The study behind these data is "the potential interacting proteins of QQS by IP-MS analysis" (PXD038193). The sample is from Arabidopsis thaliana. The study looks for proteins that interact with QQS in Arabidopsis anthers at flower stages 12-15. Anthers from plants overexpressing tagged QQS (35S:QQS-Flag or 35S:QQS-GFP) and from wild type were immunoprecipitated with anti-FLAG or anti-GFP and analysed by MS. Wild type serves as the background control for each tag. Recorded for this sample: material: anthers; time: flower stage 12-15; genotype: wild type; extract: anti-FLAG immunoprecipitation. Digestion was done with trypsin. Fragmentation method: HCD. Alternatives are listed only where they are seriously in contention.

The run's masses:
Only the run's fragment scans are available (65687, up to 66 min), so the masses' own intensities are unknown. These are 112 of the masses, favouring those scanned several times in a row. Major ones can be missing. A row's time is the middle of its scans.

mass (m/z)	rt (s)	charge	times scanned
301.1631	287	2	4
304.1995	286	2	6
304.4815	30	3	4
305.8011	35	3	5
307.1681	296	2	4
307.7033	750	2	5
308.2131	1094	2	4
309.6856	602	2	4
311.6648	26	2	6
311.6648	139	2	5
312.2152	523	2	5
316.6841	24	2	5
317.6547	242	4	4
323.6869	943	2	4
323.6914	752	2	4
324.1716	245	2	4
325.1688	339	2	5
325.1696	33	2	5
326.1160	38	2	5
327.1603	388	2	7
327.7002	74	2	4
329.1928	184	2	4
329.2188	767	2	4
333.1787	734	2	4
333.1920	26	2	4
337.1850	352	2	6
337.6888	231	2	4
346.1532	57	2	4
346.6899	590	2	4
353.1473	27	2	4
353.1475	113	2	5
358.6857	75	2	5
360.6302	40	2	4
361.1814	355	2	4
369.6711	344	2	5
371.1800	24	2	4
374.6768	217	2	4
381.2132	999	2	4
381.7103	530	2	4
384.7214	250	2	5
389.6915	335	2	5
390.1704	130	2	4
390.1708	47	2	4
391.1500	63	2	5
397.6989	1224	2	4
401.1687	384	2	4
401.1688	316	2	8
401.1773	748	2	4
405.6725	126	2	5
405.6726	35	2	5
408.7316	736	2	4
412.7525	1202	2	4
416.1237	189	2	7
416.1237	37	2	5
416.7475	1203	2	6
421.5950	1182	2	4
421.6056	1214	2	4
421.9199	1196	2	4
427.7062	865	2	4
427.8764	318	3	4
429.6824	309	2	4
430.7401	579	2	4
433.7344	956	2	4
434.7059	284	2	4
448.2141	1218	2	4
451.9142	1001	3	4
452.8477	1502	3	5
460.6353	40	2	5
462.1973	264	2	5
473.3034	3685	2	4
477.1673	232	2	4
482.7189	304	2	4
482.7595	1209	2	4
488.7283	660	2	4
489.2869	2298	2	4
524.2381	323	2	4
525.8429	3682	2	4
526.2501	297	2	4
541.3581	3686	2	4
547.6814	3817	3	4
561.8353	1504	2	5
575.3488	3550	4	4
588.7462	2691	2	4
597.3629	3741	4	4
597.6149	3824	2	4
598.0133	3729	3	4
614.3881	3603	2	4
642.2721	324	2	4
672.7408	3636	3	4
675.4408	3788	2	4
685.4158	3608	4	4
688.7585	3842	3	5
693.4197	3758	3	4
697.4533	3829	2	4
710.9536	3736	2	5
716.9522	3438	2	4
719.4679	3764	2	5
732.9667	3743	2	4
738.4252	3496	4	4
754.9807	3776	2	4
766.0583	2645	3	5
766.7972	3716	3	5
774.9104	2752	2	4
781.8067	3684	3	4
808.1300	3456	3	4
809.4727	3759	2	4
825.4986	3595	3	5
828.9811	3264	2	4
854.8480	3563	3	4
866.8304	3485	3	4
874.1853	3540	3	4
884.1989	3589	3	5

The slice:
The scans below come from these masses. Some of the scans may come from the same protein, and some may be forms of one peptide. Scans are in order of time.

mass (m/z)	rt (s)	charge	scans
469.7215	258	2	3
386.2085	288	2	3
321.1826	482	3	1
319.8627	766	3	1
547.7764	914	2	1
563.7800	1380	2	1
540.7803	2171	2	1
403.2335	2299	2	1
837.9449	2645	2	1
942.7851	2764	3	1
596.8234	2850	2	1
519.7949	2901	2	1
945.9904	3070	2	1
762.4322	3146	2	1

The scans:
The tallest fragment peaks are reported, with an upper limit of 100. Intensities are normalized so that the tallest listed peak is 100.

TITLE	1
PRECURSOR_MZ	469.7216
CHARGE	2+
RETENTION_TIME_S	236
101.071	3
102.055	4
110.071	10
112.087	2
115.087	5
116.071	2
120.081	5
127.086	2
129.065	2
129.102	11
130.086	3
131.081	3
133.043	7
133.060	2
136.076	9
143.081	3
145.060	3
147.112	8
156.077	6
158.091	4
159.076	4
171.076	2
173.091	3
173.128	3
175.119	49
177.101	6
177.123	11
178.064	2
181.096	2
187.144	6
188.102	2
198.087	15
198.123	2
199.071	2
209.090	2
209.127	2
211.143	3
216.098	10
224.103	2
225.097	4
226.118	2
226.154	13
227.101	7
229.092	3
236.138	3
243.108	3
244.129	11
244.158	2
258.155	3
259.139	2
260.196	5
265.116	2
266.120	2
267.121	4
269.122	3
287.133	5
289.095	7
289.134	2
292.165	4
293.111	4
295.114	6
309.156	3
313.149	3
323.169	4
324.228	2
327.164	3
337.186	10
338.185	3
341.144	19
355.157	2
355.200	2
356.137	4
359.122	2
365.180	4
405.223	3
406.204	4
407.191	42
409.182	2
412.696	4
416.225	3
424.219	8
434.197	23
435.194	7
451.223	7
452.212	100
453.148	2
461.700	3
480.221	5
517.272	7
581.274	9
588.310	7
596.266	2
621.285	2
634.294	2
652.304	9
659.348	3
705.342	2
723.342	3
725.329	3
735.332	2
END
Candidate: GSAAATASM[+15.9949]R
Confidence: 0.99
Peak identities:
  175.119 y1
  198.087 b3-H2O
  216.098 b3
  652.304 y6
  581.274 y5
  588.310 y6-CH4SO
  517.272 y5-CH4SO
  287.133 b4
  480.221 y4
  158.091 y1-NH3
  659.348 y7-CH4SO
  269.122 b4-H2O
  723.342 y7
  416.225 y4-CH4SO
  258.155 y2-CH4SO
  145.060 b2
  409.182 y3
  112.087 immonium R-NH3
  188.102 a3
  259.139 a4
  634.294 y6-H2O

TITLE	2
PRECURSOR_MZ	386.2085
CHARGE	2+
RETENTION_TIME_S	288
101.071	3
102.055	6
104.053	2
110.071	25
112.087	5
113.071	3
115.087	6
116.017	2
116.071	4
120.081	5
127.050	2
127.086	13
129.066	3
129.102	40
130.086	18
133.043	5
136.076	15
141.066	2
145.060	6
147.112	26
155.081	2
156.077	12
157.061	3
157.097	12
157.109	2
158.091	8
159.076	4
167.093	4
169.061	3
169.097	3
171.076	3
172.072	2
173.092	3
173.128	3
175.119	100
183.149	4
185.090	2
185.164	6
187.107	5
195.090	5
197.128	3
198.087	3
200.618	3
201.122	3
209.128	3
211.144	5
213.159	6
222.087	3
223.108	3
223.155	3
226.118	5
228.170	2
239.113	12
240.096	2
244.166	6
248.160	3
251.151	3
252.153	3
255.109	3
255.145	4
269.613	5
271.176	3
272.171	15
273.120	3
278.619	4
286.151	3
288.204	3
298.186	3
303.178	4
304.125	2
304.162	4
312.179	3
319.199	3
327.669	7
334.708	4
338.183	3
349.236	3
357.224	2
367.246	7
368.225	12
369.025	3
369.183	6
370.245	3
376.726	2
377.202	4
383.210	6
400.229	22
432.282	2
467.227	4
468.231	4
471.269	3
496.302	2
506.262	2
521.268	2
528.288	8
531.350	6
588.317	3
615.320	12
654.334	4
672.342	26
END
Candidate: VGSGAPQR
Confidence: 0.99
Peak identities:
  175.119 y1
  129.102 a2
  672.342 y7
  400.229 y3
  615.320 y6
  157.097 b2
  158.091 y1-NH3
  528.288 y5
  327.669 y7-H2O^2+
  226.118 b3-H2O
  112.087 immonium R-NH3
  654.334 y7-H2O
  303.178 y2
  377.202 precursor-H2O^2+
  101.071 immonium Q
  286.151 y2-NH3
  273.120 int. GSGA
  471.269 y4
  157.109 y1-H2O

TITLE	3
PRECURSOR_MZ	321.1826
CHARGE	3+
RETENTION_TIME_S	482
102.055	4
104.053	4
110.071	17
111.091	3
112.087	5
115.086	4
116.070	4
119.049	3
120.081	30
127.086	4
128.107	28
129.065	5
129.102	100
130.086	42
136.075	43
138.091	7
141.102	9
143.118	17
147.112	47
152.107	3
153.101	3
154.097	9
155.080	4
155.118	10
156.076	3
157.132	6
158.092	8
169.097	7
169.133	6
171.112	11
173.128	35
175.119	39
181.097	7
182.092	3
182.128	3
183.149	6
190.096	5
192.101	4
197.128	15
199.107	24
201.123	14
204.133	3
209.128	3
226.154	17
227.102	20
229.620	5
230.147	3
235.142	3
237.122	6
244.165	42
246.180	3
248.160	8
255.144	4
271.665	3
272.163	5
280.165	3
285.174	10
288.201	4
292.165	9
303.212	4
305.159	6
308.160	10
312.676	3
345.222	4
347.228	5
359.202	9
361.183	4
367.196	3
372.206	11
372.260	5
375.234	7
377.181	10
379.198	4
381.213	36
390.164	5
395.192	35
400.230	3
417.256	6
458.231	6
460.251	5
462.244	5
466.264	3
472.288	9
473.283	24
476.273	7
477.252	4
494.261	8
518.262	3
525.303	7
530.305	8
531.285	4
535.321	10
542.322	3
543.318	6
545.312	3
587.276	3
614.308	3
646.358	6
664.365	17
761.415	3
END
Candidate: VTPEYKPK
Confidence: 0.99
Peak identities:
  129.102 y1-H2O
  147.112 y1
  136.075 immonium Y
  130.086 y1-NH3
  244.165 y2
  381.213 y6^2+
  173.128 a2
  226.154 y2-H2O
  664.365 y5
  201.123 b2
  372.206 y6-H2O^2+
  535.321 y4
  646.358 y5-H2O
  390.164 int. PEY
  372.260 y3
  102.055 immonium E
  518.262 int. PEYK
  280.165 b3-H2O
  761.415 y6

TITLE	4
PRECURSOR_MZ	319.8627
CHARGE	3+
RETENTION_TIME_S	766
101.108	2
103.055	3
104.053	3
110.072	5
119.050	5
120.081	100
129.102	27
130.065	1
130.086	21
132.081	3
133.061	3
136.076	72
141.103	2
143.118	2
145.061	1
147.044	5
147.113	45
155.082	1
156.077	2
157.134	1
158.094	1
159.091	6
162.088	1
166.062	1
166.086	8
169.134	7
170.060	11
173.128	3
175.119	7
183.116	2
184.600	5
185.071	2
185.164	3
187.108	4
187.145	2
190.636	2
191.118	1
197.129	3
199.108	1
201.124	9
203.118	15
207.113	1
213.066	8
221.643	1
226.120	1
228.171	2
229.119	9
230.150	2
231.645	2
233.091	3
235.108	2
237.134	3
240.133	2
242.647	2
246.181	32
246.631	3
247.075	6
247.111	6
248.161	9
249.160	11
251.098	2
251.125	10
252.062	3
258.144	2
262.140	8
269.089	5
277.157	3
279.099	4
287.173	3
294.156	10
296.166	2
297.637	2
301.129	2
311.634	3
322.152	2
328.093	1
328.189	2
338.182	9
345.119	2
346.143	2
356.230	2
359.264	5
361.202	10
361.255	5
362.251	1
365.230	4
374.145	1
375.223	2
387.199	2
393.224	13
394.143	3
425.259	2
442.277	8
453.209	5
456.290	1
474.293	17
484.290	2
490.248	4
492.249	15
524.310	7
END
Candidate: KGIGAGIVDK
Confidence: 0.75
Other candidates: DLVDRIVK (confidence 0.05); none of these (confidence 0.20)
Another sequence also explains some of the peaks.
Peak identities (top candidate):
  147.113 y1
  129.102 y1-H2O
  130.086 y1-NH3
  474.293 y4
  262.140 y2
  484.290 b6
  356.230 b4
  101.108 a1
  242.647 b6^2+
  141.103 b3-H2O^2+
  456.290 a6

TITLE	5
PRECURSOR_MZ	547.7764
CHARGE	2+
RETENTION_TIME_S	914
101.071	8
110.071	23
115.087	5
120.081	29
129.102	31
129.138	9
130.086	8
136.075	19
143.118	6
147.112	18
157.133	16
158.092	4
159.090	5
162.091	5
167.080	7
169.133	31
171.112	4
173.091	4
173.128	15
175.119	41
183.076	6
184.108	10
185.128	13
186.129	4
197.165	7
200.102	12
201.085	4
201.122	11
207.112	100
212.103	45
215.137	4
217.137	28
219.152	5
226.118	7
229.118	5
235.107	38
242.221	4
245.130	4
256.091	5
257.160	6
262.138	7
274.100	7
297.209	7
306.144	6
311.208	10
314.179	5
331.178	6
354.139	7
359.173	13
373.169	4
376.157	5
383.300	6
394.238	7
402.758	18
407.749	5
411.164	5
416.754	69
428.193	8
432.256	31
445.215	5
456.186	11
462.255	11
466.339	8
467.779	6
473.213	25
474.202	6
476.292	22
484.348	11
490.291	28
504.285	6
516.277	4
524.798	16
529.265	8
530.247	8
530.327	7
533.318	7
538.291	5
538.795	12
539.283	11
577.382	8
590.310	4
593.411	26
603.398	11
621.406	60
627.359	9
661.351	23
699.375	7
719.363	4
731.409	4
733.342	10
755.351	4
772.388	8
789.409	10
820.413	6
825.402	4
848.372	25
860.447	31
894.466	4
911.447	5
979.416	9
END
Candidate: SFAQAQSLDK
Confidence: 0.99
Peak identities:
  207.112 a2
  235.107 b2
  860.447 y8
  129.102 y1-H2O
  120.081 immonium F
  661.351 y6
  147.112 y1
  462.255 y4
  789.409 y7
  130.086 y1-NH3
  101.071 immonium Q
  772.388 y7-NH3
  262.138 y2
  306.144 b3
  331.178 y6^2+
  590.310 y5

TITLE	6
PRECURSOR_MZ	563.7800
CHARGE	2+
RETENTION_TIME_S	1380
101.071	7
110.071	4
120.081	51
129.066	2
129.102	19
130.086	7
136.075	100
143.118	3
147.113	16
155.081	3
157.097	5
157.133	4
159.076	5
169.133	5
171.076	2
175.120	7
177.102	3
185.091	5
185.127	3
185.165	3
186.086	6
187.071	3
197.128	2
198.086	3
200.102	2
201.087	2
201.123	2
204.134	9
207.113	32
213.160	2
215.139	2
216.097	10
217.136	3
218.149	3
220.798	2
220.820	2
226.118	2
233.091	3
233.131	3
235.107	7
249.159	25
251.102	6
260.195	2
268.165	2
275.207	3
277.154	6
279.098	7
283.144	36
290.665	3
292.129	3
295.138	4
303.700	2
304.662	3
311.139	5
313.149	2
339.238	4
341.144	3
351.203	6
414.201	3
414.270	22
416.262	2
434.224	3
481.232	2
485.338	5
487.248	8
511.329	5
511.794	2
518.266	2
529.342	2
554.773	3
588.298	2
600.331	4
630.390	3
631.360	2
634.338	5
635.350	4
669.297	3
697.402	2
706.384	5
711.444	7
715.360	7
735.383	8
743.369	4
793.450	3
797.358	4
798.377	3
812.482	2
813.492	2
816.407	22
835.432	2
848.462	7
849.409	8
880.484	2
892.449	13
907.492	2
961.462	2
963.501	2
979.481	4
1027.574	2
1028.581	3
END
Candidate: FYTDDAPGLK
Confidence: 0.90
Peak identities:
  136.075 immonium Y
  120.081 immonium F
  283.144 a2
  816.407 y8
  414.270 y4
  129.102 y1-H2O
  147.113 y1
  715.360 y7
  130.086 y1-NH3
  311.139 b2
  159.076 int. DA-CO
  979.481 y9
  600.331 y6
  187.071 int. DA
  554.773 precursor-H2O^2+
  155.081 int. PG
  341.144 int. DAPG
  226.118 int. APG
  268.165 int. PGL
  260.195 y2
  481.232 y9-H2O^2+
  961.462 y9-H2O

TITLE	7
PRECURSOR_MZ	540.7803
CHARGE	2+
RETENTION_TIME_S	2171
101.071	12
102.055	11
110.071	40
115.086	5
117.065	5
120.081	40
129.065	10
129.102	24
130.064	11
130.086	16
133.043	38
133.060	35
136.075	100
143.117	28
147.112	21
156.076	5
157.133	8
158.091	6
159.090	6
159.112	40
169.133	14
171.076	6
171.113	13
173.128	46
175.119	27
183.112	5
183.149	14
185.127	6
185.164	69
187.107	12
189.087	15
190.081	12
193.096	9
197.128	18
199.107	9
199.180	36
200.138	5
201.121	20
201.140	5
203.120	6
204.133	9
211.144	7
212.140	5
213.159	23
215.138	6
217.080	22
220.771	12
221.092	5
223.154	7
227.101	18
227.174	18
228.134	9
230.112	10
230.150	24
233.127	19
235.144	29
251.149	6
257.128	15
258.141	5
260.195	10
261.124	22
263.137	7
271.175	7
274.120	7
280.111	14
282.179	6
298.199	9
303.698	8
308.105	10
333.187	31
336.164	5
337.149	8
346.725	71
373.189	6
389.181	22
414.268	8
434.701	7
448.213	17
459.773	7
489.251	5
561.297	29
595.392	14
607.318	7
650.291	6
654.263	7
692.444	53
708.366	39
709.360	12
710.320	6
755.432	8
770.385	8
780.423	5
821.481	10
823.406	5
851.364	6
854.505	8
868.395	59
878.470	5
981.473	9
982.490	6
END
Candidate: VLC[+57.0215]FLDTGR
Confidence: 0.99
Peak identities:
  185.164 a2
  868.395 y7
  120.081 immonium F
  708.366 y6
  133.043 immonium C(cam)
  333.187 y3
  561.297 y5
  175.119 y1
  213.159 b2
  448.213 y4
  981.473 y8
  434.701 y7^2+
  373.189 b3
  851.364 y7-NH3
  158.091 y1-NH3

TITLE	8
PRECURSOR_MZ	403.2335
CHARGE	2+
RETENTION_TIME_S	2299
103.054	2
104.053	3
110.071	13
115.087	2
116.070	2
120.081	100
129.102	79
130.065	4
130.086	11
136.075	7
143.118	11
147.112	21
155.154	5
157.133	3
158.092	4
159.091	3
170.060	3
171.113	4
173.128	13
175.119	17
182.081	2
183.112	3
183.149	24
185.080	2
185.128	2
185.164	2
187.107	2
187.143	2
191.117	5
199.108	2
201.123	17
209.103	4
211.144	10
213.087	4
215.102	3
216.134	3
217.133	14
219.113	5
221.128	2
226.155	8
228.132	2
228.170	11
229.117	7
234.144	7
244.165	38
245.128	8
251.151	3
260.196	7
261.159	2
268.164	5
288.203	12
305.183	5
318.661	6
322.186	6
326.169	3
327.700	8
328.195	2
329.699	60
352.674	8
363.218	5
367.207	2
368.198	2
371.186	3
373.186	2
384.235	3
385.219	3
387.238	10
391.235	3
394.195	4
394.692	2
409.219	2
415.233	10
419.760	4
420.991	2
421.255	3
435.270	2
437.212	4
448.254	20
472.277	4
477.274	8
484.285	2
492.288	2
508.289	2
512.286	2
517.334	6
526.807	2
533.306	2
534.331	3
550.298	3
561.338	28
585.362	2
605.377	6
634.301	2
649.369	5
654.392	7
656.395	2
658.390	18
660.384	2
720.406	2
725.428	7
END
Candidate: FPLGFPK
Confidence: 0.99
Peak identities:
  120.081 immonium F
  129.102 y1-H2O
  329.699 y6^2+
  244.165 y2
  561.338 y5
  183.149 int. PL-CO
  147.112 y1
  448.254 y4
  658.390 y6
  217.133 a2
  143.118 int. LG-CO
  130.086 y1-NH3
  415.233 b4
  387.238 a4
  211.144 int. PL
  245.128 b2
  226.155 y2-H2O
  268.164 int. PLG
  171.113 int. LG
  391.235 y3
  512.286 int. PLGFP

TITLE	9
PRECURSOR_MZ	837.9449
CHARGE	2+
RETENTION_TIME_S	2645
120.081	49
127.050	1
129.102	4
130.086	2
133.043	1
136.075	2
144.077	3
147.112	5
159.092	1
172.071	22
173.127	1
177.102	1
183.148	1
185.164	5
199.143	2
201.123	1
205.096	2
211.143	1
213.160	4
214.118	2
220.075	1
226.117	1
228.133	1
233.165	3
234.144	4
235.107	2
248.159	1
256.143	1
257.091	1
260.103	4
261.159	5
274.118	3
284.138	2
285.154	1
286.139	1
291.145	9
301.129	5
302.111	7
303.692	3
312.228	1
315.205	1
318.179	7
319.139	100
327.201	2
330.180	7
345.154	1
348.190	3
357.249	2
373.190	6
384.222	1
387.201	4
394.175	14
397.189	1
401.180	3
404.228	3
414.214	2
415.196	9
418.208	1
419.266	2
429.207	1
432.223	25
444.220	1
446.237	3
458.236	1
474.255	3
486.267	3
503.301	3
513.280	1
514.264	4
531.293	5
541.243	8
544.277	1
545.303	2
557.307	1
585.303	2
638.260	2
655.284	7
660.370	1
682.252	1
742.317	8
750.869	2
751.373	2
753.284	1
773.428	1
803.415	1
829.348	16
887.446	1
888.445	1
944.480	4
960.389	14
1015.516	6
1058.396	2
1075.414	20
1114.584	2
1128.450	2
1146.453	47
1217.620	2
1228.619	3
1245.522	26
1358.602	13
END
Candidate: FSLVNVAGNDIVQGNK
Confidence: 0.99
Peak identities:
  120.081 immonium F
  318.179 y3
  330.180 b3-H2O
  1015.516 y10
  261.159 y2
  147.112 y1
  129.102 y1-H2O
  944.480 y9
  1228.619 y12
  446.237 y4
  348.190 b3
  235.107 b2
  545.303 y5
  1114.584 y11
  130.086 y1-NH3
  544.277 b5-NH3
  888.445 y8 isotope
  429.207 y4-NH3
  660.370 b6
  887.446 y8

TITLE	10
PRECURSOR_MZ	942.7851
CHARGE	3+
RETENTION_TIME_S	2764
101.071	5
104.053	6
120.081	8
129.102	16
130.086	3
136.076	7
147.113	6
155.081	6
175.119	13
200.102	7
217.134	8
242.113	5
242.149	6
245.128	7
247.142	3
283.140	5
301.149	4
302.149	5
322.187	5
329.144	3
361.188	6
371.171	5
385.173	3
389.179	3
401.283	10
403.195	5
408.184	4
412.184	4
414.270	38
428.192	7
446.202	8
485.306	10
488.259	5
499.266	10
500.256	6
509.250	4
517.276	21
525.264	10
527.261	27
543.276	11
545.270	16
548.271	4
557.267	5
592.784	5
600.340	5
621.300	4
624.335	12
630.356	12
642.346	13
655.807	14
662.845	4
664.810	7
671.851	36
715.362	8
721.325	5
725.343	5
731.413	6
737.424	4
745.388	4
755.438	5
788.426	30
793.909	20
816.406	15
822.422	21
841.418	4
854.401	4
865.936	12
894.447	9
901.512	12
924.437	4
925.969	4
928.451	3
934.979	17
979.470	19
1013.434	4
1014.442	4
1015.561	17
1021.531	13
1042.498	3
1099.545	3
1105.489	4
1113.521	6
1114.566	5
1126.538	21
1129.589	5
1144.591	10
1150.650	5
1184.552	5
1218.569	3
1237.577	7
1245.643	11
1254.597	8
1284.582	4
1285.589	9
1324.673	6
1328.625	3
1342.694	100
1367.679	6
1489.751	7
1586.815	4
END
Compared with scan 6, this peptide measures about 1699.79 Da heavier. The peaks in common include scan 6's y1, y4, y6, y7, y8 and y9.
Candidate: KPTSGAGGGGASGGAAGSMLQFYTDDAPGLK
Confidence: 0.99
Peak identities:
  414.270 y4
  1126.538 y10
  979.470 y9
  129.102 y1-H2O
  816.406 y8
  655.807 b18-H2O^2+
  525.264 b6-NH3
  485.306 y5
  1254.597 y11
  120.081 immonium F
  715.362 y7
  136.076 immonium Y
  1237.577 y11-NH3
  664.810 b18^2+
  200.102 int. GAA
  147.113 y1
  1113.521 b15
  1367.679 y12
  104.053 immonium M
  592.784 b16^2+
  557.267 b15^2+
  1184.552 b16
  721.325 b19-H2O^2+
  101.071 immonium Q
  600.340 y6
  841.418 b11
  621.300 b17^2+
  412.184 int. FYT
  548.271 b15-H2O^2+
  1105.489 b25-NH3^2+
  924.437 b22^2+
  1042.498 b14
  928.451 b12
  130.086 y1-NH3
  1328.625 b18

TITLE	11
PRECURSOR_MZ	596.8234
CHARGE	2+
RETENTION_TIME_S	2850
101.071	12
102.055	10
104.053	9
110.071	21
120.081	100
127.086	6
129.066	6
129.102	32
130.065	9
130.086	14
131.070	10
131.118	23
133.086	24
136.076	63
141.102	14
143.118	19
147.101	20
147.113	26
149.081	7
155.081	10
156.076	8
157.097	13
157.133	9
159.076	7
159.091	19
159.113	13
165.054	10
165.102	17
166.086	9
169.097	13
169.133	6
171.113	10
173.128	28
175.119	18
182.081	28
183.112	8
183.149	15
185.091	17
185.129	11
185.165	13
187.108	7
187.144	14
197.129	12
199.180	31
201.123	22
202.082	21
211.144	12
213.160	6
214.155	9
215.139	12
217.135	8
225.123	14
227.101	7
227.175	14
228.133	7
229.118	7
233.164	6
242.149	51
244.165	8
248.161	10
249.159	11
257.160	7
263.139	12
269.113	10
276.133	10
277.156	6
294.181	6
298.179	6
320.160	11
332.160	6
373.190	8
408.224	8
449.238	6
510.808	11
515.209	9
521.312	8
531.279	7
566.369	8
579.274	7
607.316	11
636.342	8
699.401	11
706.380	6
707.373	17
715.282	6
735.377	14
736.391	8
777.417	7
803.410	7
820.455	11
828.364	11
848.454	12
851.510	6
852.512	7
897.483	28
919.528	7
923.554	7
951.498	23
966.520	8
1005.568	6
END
Candidate: IQMLADLNFK
Confidence: 0.99
Peak identities:
  120.081 immonium F
  242.149 b2
  129.102 y1-H2O
  147.113 y1
  951.498 y8
  707.373 y6
  225.123 b2-NH3
  130.086 y1-NH3
  101.071 immonium Q
  820.455 y7
  104.053 immonium M
  214.155 a2
  408.224 y3
  373.190 b3
  521.312 y4
  531.279 y9-H2O^2+
  277.156 y2-NH3
  294.181 y2

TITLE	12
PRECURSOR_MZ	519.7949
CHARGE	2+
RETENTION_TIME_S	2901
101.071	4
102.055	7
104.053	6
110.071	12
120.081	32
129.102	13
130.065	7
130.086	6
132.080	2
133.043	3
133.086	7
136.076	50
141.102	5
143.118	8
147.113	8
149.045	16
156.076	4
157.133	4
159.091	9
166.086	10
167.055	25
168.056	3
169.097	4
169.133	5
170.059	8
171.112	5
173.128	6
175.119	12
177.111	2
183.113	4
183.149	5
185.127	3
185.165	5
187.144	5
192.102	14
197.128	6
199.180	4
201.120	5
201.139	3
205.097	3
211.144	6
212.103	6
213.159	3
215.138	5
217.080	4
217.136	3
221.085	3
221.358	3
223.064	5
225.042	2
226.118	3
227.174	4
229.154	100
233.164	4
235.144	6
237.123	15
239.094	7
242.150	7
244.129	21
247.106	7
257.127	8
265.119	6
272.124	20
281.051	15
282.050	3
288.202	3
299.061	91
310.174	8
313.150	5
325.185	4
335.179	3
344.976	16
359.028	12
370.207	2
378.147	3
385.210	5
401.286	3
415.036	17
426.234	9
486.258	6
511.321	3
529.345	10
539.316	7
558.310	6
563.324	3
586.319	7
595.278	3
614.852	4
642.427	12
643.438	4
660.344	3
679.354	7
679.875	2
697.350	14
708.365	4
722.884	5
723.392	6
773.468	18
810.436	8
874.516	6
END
Candidate: YTMLQLLR picked at isotope +1
Confidence: 0.98
Peak identities:
  136.076 immonium Y
  773.468 y6
  237.123 a2
  175.119 y1
  642.427 y5
  529.345 y4
  247.106 b2-H2O
  104.053 immonium M
  874.516 y7
  265.119 b2
  101.071 immonium Q
  401.286 y3
  288.202 y2
  378.147 b3-H2O

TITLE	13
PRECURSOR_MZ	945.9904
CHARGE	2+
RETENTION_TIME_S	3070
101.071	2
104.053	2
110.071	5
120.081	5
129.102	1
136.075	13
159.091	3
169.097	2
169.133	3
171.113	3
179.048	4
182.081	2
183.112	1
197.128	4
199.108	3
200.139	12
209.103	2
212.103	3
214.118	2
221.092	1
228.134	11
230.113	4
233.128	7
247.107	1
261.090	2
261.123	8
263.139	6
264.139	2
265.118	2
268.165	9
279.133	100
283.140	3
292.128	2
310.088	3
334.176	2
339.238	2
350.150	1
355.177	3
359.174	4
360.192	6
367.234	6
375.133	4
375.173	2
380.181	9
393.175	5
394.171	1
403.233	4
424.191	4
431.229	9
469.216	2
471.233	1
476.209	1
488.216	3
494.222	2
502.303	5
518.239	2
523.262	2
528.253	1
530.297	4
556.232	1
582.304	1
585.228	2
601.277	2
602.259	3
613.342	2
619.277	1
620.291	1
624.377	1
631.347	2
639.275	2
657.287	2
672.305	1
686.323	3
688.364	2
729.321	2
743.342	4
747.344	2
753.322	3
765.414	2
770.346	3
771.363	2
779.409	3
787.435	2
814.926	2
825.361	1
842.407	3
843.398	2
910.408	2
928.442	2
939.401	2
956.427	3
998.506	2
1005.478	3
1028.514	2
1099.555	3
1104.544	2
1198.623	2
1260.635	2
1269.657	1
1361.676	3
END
Candidate: YPVAVTGVVGYVGTGHAPF
Confidence: 0.99
Peak identities:
  136.075 immonium Y
  268.165 int. PVA
  431.229 b4
  261.123 b2
  233.128 a2
  367.234 int. PVAV
  263.139 y2
  360.192 b3
  120.081 immonium F
  110.071 immonium H
  502.303 a5
  530.297 b5
  403.233 a4
  1361.676 y14
  779.409 b16^2+
  686.323 y7
  1005.478 y10
  334.176 y3
  1104.544 y11
  1260.635 y13
  787.435 b8
  688.364 b7
  814.926 b17^2+
  631.347 b6
  528.253 y5
  471.233 y4

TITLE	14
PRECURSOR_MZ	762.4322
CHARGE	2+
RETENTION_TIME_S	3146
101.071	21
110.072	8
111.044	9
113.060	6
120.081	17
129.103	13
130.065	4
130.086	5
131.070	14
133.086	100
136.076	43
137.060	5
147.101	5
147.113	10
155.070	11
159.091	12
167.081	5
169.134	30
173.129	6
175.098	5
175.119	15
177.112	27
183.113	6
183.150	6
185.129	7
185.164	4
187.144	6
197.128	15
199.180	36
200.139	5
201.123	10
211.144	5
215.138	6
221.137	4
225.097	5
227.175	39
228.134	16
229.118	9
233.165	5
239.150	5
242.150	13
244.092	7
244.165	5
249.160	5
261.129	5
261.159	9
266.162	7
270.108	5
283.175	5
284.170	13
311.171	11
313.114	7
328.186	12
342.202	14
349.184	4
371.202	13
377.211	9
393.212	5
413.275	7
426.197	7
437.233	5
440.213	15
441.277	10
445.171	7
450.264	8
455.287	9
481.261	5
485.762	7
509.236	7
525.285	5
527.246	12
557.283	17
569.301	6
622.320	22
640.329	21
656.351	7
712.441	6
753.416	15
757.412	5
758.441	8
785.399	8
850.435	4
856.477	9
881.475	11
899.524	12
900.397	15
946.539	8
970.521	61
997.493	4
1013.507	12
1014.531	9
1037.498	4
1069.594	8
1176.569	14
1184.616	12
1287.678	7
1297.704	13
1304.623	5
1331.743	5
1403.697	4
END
Candidate: ILLDVPDEILIDR
Confidence: 0.90
Peak identities:
  970.521 y8
  227.175 b2
  199.180 a2
  175.119 y1
  1297.704 y11
  1184.616 y10
  455.287 b4
  1069.594 y9
  758.441 y6
  485.762 y8^2+
  437.233 y7^2+
  1331.743 b12-H2O

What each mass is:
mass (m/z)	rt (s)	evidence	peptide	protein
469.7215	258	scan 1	GSAAATASM[+15.9949]R	At2g45070
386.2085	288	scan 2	VGSGAPQR	At2g45070
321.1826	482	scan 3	VTPEYKPK	At3g52300
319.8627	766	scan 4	KGIGAGIVDK (uncertain)	At3g52300, if the peptide is right
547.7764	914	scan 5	SFAQAQSLDK	At5g35170
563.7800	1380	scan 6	FYTDDAPGLK	At2g45070
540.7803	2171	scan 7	VLC[+57.0215]FLDTGR	HEN2
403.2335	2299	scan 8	FPLGFPK	HEN2
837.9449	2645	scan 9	FSLVNVAGNDIVQGNK	FIM5 (or a close relative)
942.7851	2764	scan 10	KPTSGAGGGGASGGAAGSMLQFYTDDAPGLK	At2g45070
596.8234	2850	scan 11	IQMLADLNFK	FIM5
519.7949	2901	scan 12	YTMLQLLR picked at isotope +1	FIM5
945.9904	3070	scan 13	YPVAVTGVVGYVGTGHAPF	ILL4
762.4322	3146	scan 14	ILLDVPDEILIDR	At5g35170

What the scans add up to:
- Scans 1, 2, 6 and 10: 4 peptides of Protein transport protein Sec61 subunit beta (At2g45070, P38389). These scans cover residues 2-19 and 22-52 of its 82 residues.
- Scans 5 and 14: 2 peptides of Adenylate kinase 5, chloroplastic (At5g35170, Q8VYL1). These scans cover residues 169-178 and 187-199 of its 588 residues.
- Scans 7 and 8: 2 peptides of DExH-box ATP-dependent RNA helicase DExH10 (HEN2, Q9ZVW2). These scans cover residues 602-610 and 723-729 of its 995 residues.
- Scans 9, 11 and 12: 3 peptides of Fimbrin-5 (FIM5, Q9FKI0). These scans cover residues 237-246, 468-483 and 496-503 of its 687 residues. 1 of the peptides could also come from a close relative.